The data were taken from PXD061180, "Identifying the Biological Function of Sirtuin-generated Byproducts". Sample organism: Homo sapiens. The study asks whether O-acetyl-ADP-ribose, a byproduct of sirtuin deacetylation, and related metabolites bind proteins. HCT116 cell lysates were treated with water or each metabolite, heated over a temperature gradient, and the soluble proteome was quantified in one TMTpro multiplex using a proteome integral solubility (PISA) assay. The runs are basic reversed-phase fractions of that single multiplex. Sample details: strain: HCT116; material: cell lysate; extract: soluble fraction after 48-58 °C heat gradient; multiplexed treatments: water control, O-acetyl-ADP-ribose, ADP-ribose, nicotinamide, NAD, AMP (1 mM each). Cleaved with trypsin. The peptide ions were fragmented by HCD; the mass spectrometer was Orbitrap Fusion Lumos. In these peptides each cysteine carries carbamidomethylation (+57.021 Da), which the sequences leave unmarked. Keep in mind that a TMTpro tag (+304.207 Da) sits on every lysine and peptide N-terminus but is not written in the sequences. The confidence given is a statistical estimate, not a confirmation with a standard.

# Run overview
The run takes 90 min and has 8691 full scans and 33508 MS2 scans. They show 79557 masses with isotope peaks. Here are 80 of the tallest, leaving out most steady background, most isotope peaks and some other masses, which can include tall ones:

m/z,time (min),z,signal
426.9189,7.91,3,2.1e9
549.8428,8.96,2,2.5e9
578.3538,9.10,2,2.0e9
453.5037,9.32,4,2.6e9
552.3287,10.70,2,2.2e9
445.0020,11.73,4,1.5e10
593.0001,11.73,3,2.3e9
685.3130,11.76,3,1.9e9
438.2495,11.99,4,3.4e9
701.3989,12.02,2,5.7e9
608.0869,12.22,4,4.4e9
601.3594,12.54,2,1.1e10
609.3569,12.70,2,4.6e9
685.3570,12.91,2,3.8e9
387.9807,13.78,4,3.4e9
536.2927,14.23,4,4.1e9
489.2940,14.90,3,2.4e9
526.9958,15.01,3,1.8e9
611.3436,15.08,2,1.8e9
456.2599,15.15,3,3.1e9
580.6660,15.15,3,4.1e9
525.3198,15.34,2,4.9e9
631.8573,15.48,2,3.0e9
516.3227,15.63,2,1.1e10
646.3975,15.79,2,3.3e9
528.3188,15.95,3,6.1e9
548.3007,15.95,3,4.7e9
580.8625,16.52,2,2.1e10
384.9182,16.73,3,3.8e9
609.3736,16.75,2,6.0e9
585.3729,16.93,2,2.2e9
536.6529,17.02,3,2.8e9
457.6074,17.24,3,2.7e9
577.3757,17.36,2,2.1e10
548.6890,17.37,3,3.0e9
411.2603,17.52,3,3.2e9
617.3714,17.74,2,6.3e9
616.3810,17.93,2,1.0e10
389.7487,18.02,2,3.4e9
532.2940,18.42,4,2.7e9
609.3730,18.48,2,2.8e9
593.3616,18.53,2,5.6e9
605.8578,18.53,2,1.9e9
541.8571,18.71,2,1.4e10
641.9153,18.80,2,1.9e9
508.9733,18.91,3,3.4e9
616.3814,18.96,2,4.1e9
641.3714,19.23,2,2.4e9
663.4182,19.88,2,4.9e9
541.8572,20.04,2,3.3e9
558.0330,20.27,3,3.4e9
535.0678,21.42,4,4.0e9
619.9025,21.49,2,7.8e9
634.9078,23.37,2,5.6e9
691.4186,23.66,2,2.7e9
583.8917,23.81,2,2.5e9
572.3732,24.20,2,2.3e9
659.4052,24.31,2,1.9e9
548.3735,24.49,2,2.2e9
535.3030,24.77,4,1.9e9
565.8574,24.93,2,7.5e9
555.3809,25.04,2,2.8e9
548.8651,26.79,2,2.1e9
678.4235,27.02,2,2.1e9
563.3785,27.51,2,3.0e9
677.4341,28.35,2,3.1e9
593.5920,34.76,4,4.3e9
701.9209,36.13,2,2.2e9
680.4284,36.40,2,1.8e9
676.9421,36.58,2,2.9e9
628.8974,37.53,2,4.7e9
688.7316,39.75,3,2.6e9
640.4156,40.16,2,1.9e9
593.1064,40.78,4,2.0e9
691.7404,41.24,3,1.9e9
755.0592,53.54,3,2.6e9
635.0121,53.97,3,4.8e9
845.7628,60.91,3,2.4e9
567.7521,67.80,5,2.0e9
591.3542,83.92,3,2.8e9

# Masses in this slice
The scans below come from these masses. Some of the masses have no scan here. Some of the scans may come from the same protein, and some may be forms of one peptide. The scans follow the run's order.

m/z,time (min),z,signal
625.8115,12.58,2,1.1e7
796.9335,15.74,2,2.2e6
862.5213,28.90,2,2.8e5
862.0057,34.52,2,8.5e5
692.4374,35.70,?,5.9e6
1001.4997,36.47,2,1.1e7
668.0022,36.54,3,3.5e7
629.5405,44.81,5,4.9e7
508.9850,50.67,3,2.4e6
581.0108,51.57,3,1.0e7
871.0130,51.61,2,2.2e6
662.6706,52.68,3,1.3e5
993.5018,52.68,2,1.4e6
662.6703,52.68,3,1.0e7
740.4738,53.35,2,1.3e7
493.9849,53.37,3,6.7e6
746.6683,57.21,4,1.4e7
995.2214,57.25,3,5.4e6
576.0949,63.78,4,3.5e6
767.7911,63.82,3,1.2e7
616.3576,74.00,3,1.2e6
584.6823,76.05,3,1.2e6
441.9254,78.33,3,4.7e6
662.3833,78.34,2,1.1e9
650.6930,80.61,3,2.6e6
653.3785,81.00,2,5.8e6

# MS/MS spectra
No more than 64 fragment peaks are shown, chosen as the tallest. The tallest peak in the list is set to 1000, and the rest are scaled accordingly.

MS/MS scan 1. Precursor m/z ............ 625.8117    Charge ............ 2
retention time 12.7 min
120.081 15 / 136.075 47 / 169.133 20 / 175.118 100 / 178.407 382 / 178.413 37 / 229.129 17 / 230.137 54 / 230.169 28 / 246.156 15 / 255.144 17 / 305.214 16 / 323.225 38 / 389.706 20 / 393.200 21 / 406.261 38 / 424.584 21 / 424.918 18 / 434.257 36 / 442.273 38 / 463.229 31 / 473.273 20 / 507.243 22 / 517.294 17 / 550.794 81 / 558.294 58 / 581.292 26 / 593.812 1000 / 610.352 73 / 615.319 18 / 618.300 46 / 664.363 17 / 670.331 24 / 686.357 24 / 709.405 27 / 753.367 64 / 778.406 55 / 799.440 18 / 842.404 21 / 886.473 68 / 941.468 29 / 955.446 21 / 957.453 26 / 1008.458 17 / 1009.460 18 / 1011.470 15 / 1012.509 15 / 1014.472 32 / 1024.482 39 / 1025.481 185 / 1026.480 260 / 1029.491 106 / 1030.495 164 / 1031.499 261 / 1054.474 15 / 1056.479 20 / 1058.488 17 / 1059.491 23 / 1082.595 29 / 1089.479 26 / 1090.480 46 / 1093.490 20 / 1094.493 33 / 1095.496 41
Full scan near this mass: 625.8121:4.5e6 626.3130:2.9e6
Fragment ions: {"y1": 175.118, "y2": 246.156, "y5": 670.331, "b1": 434.257, "b2": 581.292, "b4": 842.404, "y2-NH3": 229.129, "y6-CH4SO": 753.367, "b2-CH4SO": 517.294, "b3-CH4SO": 664.363, "b4-CH4SO": 778.406, "b5-CH4SO": 941.468, "b6-CH4SO": 1012.509, "b6-H2O": 1058.488, "a1": 406.261, "p-CH4SO^2": 593.812, "imm. F": 120.081, "imm. Y": 136.075, "intact tag": 305.214}
Top candidate: EM(+15.99)FNYAR - fairly high, 90%
Protein: 26S proteasome regulatory subunit 10B (PSMC6, P62333)

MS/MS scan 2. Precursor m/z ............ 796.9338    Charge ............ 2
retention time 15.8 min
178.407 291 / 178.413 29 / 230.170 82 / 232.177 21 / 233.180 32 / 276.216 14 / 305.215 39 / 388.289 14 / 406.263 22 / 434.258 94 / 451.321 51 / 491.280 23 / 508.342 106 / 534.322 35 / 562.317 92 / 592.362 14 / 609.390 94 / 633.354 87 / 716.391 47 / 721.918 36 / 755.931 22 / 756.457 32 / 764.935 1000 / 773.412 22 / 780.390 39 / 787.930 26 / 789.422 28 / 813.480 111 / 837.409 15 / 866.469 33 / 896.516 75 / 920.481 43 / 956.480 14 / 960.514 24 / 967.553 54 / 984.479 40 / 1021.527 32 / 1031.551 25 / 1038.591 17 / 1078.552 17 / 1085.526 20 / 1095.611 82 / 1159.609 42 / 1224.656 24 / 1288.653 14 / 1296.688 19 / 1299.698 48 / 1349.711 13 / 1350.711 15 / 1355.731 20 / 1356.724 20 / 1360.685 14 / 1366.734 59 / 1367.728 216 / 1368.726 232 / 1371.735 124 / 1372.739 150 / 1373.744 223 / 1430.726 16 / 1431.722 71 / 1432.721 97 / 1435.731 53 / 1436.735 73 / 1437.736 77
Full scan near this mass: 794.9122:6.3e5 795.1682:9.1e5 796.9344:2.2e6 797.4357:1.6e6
Fragment ions: {"y1": 451.321, "y2": 508.342, "y3": 609.390, "y4": 756.457, "y5": 813.480, "y6": 960.514, "y7": 1031.551, "y9": 1159.609, "b1": 434.258, "b2": 491.280, "b3": 562.317, "b4": 633.354, "b5": 780.390, "b6": 837.409, "b7": 984.479, "b8": 1085.526, "y3-NH3": 592.362, "y6-CH4SO": 896.516, "y7-CH4SO": 967.553, "y8-CH4SO": 1038.591, "y9-CH4SO": 1095.611, "b5-CH4SO": 716.391, "b6-CH4SO": 773.412, "b7-CH4SO": 920.481, "b8-CH4SO": 1021.527, "b9-CH4SO": 1078.552, "a1": 406.263, "a3": 534.322, "a7": 956.480, "p-CH4SO^2": 764.935, "p-H2O^2": 787.930, "intact tag": 305.215}
Top candidate: EGAAM(+15.99)GFTGK - high, 99%
Protein: Citramalyl-CoA lyase, mitochondrial (CLYBL, Q8N0X4)

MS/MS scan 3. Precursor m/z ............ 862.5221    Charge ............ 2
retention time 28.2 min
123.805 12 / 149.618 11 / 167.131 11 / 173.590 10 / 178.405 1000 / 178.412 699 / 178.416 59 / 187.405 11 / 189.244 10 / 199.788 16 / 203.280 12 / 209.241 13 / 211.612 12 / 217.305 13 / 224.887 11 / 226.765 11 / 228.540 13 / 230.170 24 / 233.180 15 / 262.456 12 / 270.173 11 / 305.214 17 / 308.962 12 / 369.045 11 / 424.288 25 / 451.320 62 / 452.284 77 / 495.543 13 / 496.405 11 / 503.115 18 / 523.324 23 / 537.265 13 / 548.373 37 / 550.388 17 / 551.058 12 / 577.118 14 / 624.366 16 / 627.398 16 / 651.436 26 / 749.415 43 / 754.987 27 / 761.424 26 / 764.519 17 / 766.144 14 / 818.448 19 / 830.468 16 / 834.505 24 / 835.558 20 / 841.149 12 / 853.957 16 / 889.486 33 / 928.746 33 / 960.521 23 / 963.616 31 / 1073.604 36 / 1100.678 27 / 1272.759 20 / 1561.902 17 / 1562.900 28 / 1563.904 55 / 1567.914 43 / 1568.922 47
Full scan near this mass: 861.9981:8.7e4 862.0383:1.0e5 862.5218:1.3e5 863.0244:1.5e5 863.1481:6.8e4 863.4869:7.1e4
Fragment ions: {"y1": 451.320, "y2": 550.388, "y3": 651.436, "y4": 764.519, "y5": 835.558, "y7": 963.616, "y8": 1100.678, "y10": 1272.759, "b1": 452.284, "b2": 523.324, "b3": 624.366, "b4": 761.424, "b5": 818.448, "b6": 889.486, "b7": 960.521, "b8": 1073.604, "a1": 424.288, "intact tag": 305.214}
Top candidate: FATHGAALTVK - high, 99%
Protein: Paraspeckle component 1 (PSPC1, Q8WXF1)

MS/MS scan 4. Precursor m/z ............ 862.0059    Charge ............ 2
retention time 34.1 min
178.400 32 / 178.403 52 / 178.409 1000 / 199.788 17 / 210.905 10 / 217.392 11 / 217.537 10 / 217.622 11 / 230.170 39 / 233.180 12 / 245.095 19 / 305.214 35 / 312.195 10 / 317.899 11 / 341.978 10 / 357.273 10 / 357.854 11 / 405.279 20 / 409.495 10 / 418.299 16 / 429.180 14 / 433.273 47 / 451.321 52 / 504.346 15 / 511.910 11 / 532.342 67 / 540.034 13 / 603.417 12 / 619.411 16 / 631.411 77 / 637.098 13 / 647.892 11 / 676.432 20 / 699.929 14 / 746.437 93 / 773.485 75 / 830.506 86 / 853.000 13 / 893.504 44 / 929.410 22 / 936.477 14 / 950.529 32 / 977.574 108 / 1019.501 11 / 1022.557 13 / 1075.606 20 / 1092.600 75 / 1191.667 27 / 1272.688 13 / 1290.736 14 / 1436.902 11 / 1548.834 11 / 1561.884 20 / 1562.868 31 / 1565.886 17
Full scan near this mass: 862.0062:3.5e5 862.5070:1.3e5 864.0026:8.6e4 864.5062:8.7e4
Fragment ions: {"y1": 451.321, "y3": 619.411, "y4": 676.432, "y5": 773.485, "y6": 830.506, "y7": 977.574, "y8": 1092.600, "y9": 1191.667, "y10": 1290.736, "b1": 433.273, "b2": 532.342, "b3": 631.411, "b4": 746.437, "b5": 893.504, "b6": 950.529, "b10": 1272.688, "a1": 405.279, "a2": 504.346, "a3": 603.417, "p-H2O^2": 853.000, "intact tag": 305.214}
Top candidate: QVVN(+0.98)FGPGPAK - high, 99%
Protein: Phosphoserine aminotransferase (PSAT1, Q9Y617)

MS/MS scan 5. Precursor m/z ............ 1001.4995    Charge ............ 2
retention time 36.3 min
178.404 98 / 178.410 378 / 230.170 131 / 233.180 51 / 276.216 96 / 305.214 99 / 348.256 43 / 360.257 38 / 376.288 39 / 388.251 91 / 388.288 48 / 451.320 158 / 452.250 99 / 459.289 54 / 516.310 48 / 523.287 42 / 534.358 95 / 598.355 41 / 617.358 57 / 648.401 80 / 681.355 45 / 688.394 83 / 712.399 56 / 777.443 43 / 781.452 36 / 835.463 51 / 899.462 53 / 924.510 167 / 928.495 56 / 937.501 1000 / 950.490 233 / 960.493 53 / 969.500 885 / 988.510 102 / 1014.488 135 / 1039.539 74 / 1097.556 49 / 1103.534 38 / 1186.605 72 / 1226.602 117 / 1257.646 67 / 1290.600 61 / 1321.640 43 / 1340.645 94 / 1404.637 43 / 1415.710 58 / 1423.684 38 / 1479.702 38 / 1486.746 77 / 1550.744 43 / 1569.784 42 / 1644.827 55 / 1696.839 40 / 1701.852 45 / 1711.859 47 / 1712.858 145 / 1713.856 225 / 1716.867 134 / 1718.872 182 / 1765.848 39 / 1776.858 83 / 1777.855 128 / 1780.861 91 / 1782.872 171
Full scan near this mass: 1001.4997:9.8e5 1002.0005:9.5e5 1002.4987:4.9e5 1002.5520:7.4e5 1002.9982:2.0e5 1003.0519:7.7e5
Fragment ions: {"y1": 451.320, "y2": 598.355, "y3": 712.399, "y5": 988.510, "y6": 1103.534, "y8": 1321.640, "y10": 1479.702, "y11": 1550.744, "b1": 452.250, "b2": 523.287, "b4": 681.355, "b6": 899.462, "b7": 1014.488, "b9": 1290.600, "b10": 1404.637, "y2-CH4SO": 534.358, "y3-CH4SO": 648.401, "y4-CH4SO": 777.443, "y5-CH4SO": 924.510, "y6-CH4SO": 1039.539, "y7-CH4SO": 1186.605, "y8-CH4SO": 1257.646, "y10-CH4SO": 1415.710, "y11-CH4SO": 1486.746, "b2-CH4SO": 459.289, "b3-CH4SO": 516.310, "b4-CH4SO": 617.358, "b5-CH4SO": 688.394, "b6-CH4SO": 835.463, "b7-CH4SO": 950.490, "b8-CH4SO": 1097.556, "b9-CH4SO": 1226.602, "b10-CH4SO": 1340.645, "p-CH4SO^2": 969.500, "intact tag": 305.214}
Top candidate: M(+15.99)AGTAFDFENM(+15.99)K - fairly high, 90%
Protein: Rab GDP dissociation inhibitor alpha (GDI1, P31150)

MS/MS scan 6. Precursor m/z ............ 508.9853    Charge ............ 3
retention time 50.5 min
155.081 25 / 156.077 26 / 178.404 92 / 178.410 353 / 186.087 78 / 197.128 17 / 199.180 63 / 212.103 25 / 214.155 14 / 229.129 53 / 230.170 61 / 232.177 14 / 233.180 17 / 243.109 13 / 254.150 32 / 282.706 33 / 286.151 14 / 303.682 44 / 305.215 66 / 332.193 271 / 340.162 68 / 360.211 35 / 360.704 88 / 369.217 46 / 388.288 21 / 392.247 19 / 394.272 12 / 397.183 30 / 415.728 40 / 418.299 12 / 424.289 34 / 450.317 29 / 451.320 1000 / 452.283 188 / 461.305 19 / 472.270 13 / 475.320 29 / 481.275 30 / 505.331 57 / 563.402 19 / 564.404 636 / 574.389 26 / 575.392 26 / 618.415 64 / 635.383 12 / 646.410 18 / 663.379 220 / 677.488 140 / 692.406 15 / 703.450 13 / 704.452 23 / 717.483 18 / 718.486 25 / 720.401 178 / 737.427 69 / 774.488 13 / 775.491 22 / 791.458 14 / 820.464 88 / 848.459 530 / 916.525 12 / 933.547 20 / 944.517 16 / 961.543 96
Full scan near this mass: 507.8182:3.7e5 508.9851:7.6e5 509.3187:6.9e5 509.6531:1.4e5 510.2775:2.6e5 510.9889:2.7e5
Fragment ions: {"y1": 451.320, "y2": 564.404, "y2^2": 282.706, "y3": 677.488, "b1": 452.283, "b4": 663.379, "b5": 720.401, "b6": 848.459, "b7": 961.543, "b7-NH3": 944.517, "a1": 424.289, "a4": 635.383, "a5": 692.406, "a6": 820.464, "a7": 933.547, "GP internal": 155.081, "GQ internal": 186.087, "GPG internal": 212.103, "GGQ internal": 243.109, "PGGQ internal": 340.162, "intact tag": 305.215}
Top candidate: FGPGGQLIK - high, 99%
Protein: Protein transport protein Sec16A (SEC16A, O15027)

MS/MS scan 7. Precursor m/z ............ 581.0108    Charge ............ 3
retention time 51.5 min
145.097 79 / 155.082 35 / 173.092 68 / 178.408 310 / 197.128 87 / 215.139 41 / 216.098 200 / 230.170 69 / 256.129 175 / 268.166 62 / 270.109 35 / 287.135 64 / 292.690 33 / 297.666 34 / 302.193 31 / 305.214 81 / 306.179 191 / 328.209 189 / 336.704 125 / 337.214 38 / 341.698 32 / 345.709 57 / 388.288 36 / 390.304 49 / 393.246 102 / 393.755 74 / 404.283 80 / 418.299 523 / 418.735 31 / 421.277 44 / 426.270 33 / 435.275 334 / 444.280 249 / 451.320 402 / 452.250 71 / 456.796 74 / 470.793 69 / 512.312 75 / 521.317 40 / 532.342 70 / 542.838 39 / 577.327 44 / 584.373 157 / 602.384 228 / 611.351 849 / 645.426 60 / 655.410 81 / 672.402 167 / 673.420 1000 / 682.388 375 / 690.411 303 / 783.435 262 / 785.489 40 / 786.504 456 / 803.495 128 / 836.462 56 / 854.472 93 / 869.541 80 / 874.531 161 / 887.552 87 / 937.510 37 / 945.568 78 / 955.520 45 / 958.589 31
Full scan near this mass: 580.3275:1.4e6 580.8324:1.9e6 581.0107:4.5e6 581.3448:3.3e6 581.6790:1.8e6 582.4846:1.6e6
Fragment ions: {"y1": 451.320, "y2": 611.351, "y2^2": 306.179, "y3": 682.388, "y3^2": 341.698, "y4": 783.435, "y5": 854.472, "y6": 955.520, "b1": 418.299, "b3": 602.384, "b4": 673.420, "b5": 786.504, "b6": 887.552, "b7": 958.589, "y2-NH3^2": 297.666, "y5-H2O": 836.462, "y5-H2O^2": 418.735, "y6-H2O": 937.510, "b3-H2O": 584.373, "b4-H2O": 655.410, "b6-H2O": 869.541, "a1": 390.304, "a4": 645.426, "TA-CO internal": 145.097, "TA-H2O internal": 155.082, "TA internal": 173.092, "LT-H2O internal": 197.128, "LT internal": 215.139, "PSA internal": 256.129, "intact tag": 305.214}
Top candidate: LPSALTATACK - high, 99%
Protein: La-related protein 4B (LARP4B, Q92615)

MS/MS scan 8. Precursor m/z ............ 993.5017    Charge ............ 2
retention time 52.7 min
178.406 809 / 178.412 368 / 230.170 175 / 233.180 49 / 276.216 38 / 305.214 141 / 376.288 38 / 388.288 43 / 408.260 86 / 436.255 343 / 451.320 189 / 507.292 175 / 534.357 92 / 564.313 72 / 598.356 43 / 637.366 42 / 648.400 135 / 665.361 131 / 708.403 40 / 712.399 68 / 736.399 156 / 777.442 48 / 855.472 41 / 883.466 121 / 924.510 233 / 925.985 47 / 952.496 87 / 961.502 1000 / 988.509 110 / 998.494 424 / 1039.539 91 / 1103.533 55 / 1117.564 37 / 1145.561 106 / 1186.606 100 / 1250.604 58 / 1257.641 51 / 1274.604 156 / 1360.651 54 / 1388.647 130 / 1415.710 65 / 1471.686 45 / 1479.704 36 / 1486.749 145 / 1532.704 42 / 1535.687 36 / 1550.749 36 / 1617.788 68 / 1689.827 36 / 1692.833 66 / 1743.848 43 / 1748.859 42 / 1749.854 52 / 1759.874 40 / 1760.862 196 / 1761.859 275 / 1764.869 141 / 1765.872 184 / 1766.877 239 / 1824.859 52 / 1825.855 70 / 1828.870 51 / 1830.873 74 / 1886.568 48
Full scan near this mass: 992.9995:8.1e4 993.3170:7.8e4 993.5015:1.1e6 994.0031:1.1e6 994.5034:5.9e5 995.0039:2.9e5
Compared with scan 5, this peptide measures about 16.00 Da lighter. Recurring here: that scan's y1, y2, y3, y5, y6, y10 and y11. Moved by the same mass: scan 5's b1 to 436.255, b2 to 507.292, b4 to 665.361, b6 to 883.466, b7 to 998.494.
Fragment ions: {"y1": 451.320, "y2": 598.356, "y3": 712.399, "y5": 988.509, "y6": 1103.533, "y7": 1250.604, "y10": 1479.704, "y11": 1550.749, "b1": 436.255, "b2": 507.292, "b3": 564.313, "b4": 665.361, "b5": 736.399, "b6": 883.466, "b7": 998.494, "b8": 1145.561, "b9": 1274.604, "b10": 1388.647, "b11": 1535.687, "y2-CH4SO": 534.357, "y3-CH4SO": 648.400, "y4-CH4SO": 777.442, "y5-CH4SO": 924.510, "y6-CH4SO": 1039.539, "y7-CH4SO": 1186.606, "y8-CH4SO": 1257.641, "y10-CH4SO": 1415.710, "y11-CH4SO": 1486.749, "b11-CH4SO": 1471.686, "a1": 408.260, "a4": 637.366, "a5": 708.403, "a6": 855.472, "a8": 1117.564, "a10": 1360.651, "p-CH4SO^2": 961.502, "intact tag": 305.214}
Top candidate: MAGTAFDFENM(+15.99)K - high, 99%
Protein: Rab GDP dissociation inhibitor alpha (GDI1, P31150)

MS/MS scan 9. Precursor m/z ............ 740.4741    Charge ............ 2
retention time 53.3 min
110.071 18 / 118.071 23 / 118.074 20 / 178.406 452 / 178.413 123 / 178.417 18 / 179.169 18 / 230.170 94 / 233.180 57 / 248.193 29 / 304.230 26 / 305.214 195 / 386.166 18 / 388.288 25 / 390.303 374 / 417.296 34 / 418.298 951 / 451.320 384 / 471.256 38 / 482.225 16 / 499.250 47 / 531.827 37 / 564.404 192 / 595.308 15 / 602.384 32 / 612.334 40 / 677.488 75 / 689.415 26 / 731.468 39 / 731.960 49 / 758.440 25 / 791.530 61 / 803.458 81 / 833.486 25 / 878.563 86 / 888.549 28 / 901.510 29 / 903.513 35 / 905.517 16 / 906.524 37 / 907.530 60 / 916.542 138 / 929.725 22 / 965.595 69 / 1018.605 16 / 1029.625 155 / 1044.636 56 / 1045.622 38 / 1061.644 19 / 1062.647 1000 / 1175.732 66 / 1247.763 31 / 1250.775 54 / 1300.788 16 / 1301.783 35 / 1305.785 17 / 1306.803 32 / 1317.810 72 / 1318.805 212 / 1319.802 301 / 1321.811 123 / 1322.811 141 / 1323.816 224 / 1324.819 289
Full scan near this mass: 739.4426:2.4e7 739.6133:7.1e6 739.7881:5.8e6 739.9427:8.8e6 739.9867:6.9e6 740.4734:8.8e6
Fragment ions: {"y1": 451.320, "y2": 564.404, "y3": 677.488, "y4": 791.530, "y5": 878.563, "y6": 965.595, "y7": 1062.647, "y7^2": 531.827, "b1": 418.298, "b3": 602.384, "b4": 689.415, "b5": 803.458, "b6": 916.542, "b7": 1029.625, "y7-H2O": 1044.636, "y7-NH3": 1045.622, "a1": 390.303, "a6": 888.549, "p-H2O^2": 731.468, "p-NH3^2": 731.960, "PSSN internal": 386.166, "PSSNL internal": 499.250, "PSSNLL internal": 612.334, "intact tag": 305.214}
Top candidate: LPSSNLLK - high, 99%
Protein: Starch-binding domain-containing protein 1 (STBD1, O95210)

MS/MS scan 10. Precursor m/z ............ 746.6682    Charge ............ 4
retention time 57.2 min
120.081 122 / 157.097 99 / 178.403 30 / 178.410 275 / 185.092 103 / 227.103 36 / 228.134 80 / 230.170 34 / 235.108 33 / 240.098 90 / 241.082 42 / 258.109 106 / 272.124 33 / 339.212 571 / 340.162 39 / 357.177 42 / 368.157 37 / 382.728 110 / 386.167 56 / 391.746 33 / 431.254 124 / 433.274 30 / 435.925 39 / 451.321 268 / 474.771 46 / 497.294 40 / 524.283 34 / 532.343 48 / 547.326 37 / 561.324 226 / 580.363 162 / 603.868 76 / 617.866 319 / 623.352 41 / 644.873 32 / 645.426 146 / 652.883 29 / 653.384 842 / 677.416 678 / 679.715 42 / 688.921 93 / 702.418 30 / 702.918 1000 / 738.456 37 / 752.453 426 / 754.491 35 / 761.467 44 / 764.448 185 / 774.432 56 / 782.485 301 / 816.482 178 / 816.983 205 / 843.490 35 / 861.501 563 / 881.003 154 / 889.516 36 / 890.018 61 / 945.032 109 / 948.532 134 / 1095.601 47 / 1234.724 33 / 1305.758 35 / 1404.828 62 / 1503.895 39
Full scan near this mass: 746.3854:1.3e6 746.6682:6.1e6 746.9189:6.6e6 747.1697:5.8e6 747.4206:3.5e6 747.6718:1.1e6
Fragment ions: {"y1": 451.321, "y2": 580.363, "y3": 677.416, "y3^2": 339.212, "y4": 764.448, "y4^2": 382.728, "y5": 861.501, "y5^2": 431.254, "y6": 948.532, "y6^2": 474.771, "y7": 1095.601, "b1": 433.274, "b2": 532.343, "b3": 645.426, "b4": 782.485, "b4^2": 391.746, "b6^2": 497.294, "b7^2": 561.324, "b8": 1234.724, "b8^2": 617.866, "b9": 1305.758, "b9^2": 653.384, "b10": 1404.828, "b10^2": 702.918, "b11": 1503.895, "b11^2": 752.453, "b12^2": 816.482, "b13^2": 881.003, "b14^2": 945.032, "y5-H2O": 843.490, "b9-NH3^2": 644.873, "a4": 754.491, "SP-CO internal": 157.097, "SP internal": 185.092, "PE internal": 227.103, "VQ internal": 228.134, "FS internal": 235.108, "QE-H2O internal": 240.098, "QE internal": 258.109, "SPS internal": 272.124, "PNQ internal": 340.162, "VQE internal": 357.177, "QEQ-H2O internal": 368.157, "QEQ internal": 386.167, "PNQIA internal": 524.283, "PNQIAV internal": 623.352, "imm. F": 120.081, "b12^2 iso1": 816.983}
Top candidate: QVIHPNQIAVVQEQFSPSPEK - high, 99%
Protein: Citramalyl-CoA lyase, mitochondrial (CLYBL, Q8N0X4)

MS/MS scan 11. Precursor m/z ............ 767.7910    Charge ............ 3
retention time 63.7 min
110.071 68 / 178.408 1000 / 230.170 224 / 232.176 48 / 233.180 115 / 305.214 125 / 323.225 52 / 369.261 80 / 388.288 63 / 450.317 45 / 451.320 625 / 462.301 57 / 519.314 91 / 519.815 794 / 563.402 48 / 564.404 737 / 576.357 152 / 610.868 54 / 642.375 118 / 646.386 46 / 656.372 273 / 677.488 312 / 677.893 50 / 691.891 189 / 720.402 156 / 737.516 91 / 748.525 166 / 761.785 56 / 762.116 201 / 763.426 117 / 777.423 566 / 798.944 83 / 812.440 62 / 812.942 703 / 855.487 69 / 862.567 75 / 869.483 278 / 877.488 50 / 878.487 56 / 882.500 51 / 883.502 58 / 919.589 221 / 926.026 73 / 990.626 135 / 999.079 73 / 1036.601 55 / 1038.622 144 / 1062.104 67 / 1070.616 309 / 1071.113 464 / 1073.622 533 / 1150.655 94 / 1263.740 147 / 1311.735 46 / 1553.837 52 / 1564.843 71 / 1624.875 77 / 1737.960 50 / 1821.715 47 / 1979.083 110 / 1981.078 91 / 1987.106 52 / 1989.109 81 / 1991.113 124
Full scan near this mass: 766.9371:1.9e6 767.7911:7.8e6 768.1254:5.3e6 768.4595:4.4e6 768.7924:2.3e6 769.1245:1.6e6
Fragment ions: {"y1": 451.320, "y2": 564.404, "y3": 677.488, "y4": 748.525, "y5": 862.567, "y6": 919.589, "y7": 990.626, "y8": 1150.655, "y9": 1263.740, "y11": 1564.843, "b1": 737.516, "b1^2": 369.261, "b2^2": 462.301, "b3": 1038.622, "b3^2": 519.815, "b4^2": 576.357, "b5": 1311.735, "b5^2": 656.372, "b6^2": 691.891, "b7^2": 720.402, "b8": 1553.837, "b8^2": 777.423, "b9": 1624.875, "b9^2": 812.942, "b10": 1737.960, "b10^2": 869.483, "b11^2": 926.026, "p-H2O^3": 761.785, "p-NH3^3": 762.116, "intact tag": 305.214}
Top candidate: KWDICAGNAILK - high, 99%
Protein: Golgi-resident adenosine 3',5'-bisphosphate 3'-phosphatase (BPNT2, Q9NX62)

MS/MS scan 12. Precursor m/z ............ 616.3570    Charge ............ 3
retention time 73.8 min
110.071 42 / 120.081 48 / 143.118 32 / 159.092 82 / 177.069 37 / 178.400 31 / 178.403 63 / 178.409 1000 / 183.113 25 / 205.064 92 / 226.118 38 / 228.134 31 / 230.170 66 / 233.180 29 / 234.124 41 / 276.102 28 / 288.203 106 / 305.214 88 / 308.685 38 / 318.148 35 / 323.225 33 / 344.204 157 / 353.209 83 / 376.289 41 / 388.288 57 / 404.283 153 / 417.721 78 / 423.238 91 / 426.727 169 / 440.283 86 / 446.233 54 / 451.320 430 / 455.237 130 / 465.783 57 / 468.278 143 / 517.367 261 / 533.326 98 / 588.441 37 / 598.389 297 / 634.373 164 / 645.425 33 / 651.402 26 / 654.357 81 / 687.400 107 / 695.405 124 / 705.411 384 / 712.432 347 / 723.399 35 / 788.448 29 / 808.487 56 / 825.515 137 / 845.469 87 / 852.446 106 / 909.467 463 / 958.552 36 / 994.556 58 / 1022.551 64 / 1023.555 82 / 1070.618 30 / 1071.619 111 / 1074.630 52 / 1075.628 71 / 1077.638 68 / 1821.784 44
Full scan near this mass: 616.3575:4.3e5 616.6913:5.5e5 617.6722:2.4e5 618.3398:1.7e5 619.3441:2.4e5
Fragment ions: {"y1": 451.320, "y2": 598.389, "y3": 712.432, "y4": 825.515, "b1": 404.283, "b2": 533.326, "b3": 634.373, "b4": 705.411, "b5": 852.446, "b6": 909.467, "b7": 1022.551, "y3-NH3": 695.405, "y4-NH3": 808.487, "b4-H2O": 687.400, "b5-CH4SO": 788.448, "b6-CH4SO": 845.469, "b7-CH4SO": 958.552, "a1": 376.289, "a7": 994.556, "M(+15.99)G-CO internal": 177.069, "M(+15.99)G internal": 205.064, "LN internal": 228.134, "AM(+15.99)G internal": 276.102, "M(+15.99)GL internal": 318.148, "imm. F": 120.081, "intact tag": 305.214, "b7 iso1": 1023.555}
Top candidate: VETAM(+15.99)GLLNFK - high, 99%
Protein: Citramalyl-CoA lyase, mitochondrial (CLYBL, Q8N0X4)

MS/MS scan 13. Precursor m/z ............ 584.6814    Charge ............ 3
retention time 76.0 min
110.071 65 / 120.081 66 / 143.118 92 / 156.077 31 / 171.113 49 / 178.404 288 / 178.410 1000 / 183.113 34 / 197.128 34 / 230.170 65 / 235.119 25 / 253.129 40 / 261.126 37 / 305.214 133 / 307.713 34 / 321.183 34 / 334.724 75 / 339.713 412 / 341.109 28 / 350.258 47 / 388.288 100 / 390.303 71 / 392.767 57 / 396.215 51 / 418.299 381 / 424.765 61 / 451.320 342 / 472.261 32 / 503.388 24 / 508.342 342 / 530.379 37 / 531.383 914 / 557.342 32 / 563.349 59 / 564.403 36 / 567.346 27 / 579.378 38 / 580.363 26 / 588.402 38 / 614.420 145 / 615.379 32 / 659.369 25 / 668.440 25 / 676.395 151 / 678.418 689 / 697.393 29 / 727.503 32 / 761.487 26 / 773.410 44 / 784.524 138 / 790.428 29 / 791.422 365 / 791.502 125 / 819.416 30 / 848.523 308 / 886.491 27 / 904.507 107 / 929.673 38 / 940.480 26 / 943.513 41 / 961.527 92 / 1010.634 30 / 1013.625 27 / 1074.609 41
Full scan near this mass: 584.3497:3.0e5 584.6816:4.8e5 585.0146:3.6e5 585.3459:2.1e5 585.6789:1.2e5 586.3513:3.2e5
Fragment ions: {"y1": 451.320, "y2": 508.342, "y3": 579.378, "y4": 676.395, "y5": 791.422, "y5^2": 396.215, "y6": 904.507, "y7": 961.527, "y8": 1074.609, "b1": 418.299, "b2": 531.383, "b3": 678.418, "b4": 791.502, "b5": 848.523, "y4-NH3": 659.369, "y5-H2O": 773.410, "y6-H2O": 886.491, "y7-H2O": 943.513, "y7-H2O^2": 472.261, "b3-CH4SO": 614.420, "b4-CH4SO": 727.503, "b5-CH4SO": 784.524, "a1": 390.303, "a2": 503.388, "p-CH4SO^3": 563.349, "LG-CO internal": 143.118, "LG internal": 171.113, "LM(+15.99) internal": 261.126, "DN(-17.03)AG internal": 341.109, "intact tag": 305.214}
Top candidate: LLM(+15.99)LGLDN(-17.03)AGK - medium, 75%
Protein: ADP-ribosylation factor-like protein 2 (ARL2, P36404), if the peptide is right

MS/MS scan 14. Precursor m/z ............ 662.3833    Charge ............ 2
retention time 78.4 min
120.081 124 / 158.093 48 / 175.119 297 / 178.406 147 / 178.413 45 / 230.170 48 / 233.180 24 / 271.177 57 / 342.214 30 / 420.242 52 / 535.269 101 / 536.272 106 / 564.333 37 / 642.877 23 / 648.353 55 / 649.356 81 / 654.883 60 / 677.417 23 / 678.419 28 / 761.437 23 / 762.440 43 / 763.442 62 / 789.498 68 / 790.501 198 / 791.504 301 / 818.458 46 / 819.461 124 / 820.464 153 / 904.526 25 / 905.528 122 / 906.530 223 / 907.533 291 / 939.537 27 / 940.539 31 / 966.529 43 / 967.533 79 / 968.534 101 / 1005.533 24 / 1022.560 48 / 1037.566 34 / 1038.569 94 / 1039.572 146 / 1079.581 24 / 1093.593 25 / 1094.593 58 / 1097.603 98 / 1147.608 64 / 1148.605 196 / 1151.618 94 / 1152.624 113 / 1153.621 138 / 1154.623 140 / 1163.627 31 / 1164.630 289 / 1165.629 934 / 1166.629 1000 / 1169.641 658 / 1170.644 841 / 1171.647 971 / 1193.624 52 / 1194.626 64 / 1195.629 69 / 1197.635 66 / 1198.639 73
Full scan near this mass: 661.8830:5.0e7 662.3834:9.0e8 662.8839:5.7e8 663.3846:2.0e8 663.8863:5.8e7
Fragment ions: {"y1": 175.119, "y7": 789.498, "y8": 904.526, "b1": 420.242, "b2": 535.269, "b3": 648.353, "b4": 761.437, "b5": 818.458, "y1-NH3": 158.093, "y2-NH3": 271.177, "y3-NH3": 342.214, "imm. F": 120.081}
Top candidate: DDLLGFALR - fairly high, 90%
Protein: Phosphoserine aminotransferase (PSAT1, Q9Y617)

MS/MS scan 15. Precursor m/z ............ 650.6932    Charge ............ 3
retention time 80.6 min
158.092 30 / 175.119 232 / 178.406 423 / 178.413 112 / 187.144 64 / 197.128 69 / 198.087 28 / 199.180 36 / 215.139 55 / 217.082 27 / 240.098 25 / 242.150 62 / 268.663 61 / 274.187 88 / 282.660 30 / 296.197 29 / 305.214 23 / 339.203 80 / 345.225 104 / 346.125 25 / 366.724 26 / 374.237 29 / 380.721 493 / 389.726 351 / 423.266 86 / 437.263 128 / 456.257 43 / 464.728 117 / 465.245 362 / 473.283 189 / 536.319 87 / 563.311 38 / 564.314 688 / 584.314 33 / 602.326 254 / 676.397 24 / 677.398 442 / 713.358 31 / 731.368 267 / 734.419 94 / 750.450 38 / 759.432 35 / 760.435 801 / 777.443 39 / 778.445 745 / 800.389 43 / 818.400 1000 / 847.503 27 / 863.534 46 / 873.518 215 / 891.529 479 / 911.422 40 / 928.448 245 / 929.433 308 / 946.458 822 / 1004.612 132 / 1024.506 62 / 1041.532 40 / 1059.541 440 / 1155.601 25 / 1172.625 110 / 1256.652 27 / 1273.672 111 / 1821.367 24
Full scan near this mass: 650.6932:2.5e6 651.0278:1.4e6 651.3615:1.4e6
Fragment ions: {"y1": 175.119, "y2": 274.187, "y3": 345.225, "y4": 473.283, "y5": 602.326, "y6": 731.368, "y7": 818.400, "y8": 946.458, "y9": 1059.541, "y10": 1172.625, "y11": 1273.672, "b1": 465.245, "b2": 564.314, "b3": 677.398, "b4": 778.445, "b5": 891.529, "b6": 1004.612, "y1-NH3": 158.092, "y4-NH3": 456.257, "y5-H2O": 584.314, "y6-H2O": 713.358, "y7-H2O": 800.389, "y8-H2O": 928.448, "y8-NH3": 929.433, "y8-H2O^2": 464.728, "y9-H2O": 1041.532, "y10-NH3": 1155.601, "y11-NH3": 1256.652, "y13-H2O^2": 734.419, "b4-H2O": 760.435, "b5-H2O": 873.518, "a2": 536.319, "a4": 750.450, "a5": 863.534, "LT-CO internal": 187.144, "LT-H2O internal": 197.128, "LT internal": 215.139, "SE internal": 217.082, "LQ internal": 242.150, "SEE internal": 346.125, "intact tag": 305.214}
Top candidate: CVLTLLQSEEQAVR - high, 99%
Protein: tRNA (32-2'-O)-methyltransferase regulator THADA (THADA, Q6YHU6)

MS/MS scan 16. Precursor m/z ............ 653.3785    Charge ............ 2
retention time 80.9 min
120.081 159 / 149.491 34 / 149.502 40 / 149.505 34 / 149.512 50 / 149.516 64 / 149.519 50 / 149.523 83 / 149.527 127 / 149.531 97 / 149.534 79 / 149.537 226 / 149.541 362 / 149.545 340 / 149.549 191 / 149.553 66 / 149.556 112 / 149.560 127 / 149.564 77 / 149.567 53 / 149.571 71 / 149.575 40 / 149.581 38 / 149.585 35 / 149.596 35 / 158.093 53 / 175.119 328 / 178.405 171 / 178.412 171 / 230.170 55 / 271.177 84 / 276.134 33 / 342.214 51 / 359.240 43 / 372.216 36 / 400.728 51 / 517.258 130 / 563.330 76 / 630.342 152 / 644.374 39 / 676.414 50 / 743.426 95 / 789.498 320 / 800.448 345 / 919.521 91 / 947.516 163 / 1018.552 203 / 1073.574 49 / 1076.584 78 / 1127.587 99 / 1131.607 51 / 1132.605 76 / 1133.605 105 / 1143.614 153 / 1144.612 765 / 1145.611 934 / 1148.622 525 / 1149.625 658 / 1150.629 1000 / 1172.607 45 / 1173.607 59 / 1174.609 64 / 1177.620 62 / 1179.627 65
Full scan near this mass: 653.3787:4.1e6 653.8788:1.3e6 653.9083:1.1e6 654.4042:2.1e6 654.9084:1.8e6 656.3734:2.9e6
Fragment ions: {"y1": 175.119, "y3": 359.240, "y5": 563.330, "y6": 676.414, "y7": 789.498, "b2": 517.258, "b3": 630.342, "b4": 743.426, "b5": 800.448, "b6": 947.516, "b7": 1018.552, "y1-NH3": 158.093, "y2-NH3": 271.177, "y3-NH3": 342.214, "a6": 919.521, "p-H2O^2": 644.374, "GFA internal": 276.134, "imm. F": 120.081}
Top candidate: D(-18.01)DLLGFALR - low, 45%; alternatively DD(-18.01)LLGFALR - low, 45%
The fragments leave the site open.
Protein: Phosphoserine aminotransferase (PSAT1, Q9Y617)

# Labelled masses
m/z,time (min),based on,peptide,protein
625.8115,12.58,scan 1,EM(+15.99)FNYAR,PSMC6
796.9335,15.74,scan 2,EGAAM(+15.99)GFTGK,CLYBL
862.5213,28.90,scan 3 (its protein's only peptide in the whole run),FATHGAALTVK,PSPC1 (rests on one peptide)
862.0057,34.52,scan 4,QVVN(+0.98)FGPGPAK,PSAT1
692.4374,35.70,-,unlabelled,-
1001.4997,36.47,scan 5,M(+15.99)AGTAFDFENM(+15.99)K,GDI1
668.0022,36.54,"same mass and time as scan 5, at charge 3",M(+15.99)AGTAFDFENM(+15.99)K,GDI1
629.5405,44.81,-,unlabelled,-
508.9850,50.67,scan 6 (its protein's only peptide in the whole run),FGPGGQLIK,SEC16A (rests on one peptide)
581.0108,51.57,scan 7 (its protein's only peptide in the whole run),LPSALTATACK,LARP4B (rests on one peptide)
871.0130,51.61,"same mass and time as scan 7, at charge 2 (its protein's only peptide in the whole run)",LPSALTATACK,LARP4B (rests on one peptide)
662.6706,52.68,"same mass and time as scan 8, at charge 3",MAGTAFDFENM(+15.99)K,GDI1
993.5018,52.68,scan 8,MAGTAFDFENM(+15.99)K,GDI1
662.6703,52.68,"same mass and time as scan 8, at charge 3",MAGTAFDFENM(+15.99)K,GDI1
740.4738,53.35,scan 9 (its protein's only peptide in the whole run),LPSSNLLK,STBD1 (rests on one peptide)
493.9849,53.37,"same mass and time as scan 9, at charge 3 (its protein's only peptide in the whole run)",LPSSNLLK,STBD1 (rests on one peptide)
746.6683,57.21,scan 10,QVIHPNQIAVVQEQFSPSPEK,CLYBL
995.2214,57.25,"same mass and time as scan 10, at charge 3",QVIHPNQIAVVQEQFSPSPEK,CLYBL
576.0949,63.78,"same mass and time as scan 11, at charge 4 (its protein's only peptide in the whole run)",KWDICAGNAILK,BPNT2 (rests on one peptide)
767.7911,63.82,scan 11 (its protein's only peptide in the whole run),KWDICAGNAILK,BPNT2 (rests on one peptide)
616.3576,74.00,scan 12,VETAM(+15.99)GLLNFK,CLYBL
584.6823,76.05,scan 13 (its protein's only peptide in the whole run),LLM(+15.99)LGLDN(-17.03)AGK (uncertain),"ARL2, if the peptide is right (rests on one peptide)"
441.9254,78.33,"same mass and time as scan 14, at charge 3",DDLLGFALR,PSAT1
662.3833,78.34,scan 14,DDLLGFALR,PSAT1
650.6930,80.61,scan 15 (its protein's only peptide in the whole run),CVLTLLQSEEQAVR,THADA (rests on one peptide)
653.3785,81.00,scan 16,D(-18.01)DLLGFALR (site uncertain),PSAT1

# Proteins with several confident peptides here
- Scans 2, 10 and 12: 3 peptides of Citramalyl-CoA lyase, mitochondrial (CLYBL, Q8N0X4). These scans cover residues 170-180 and 260-290 of its 340 residues.
- Scans 4, 14 and 16: 2 peptides of Phosphoserine aminotransferase (PSAT1, Q9Y617). These scans cover residues 6-16 and 214-222 of its 370 residues.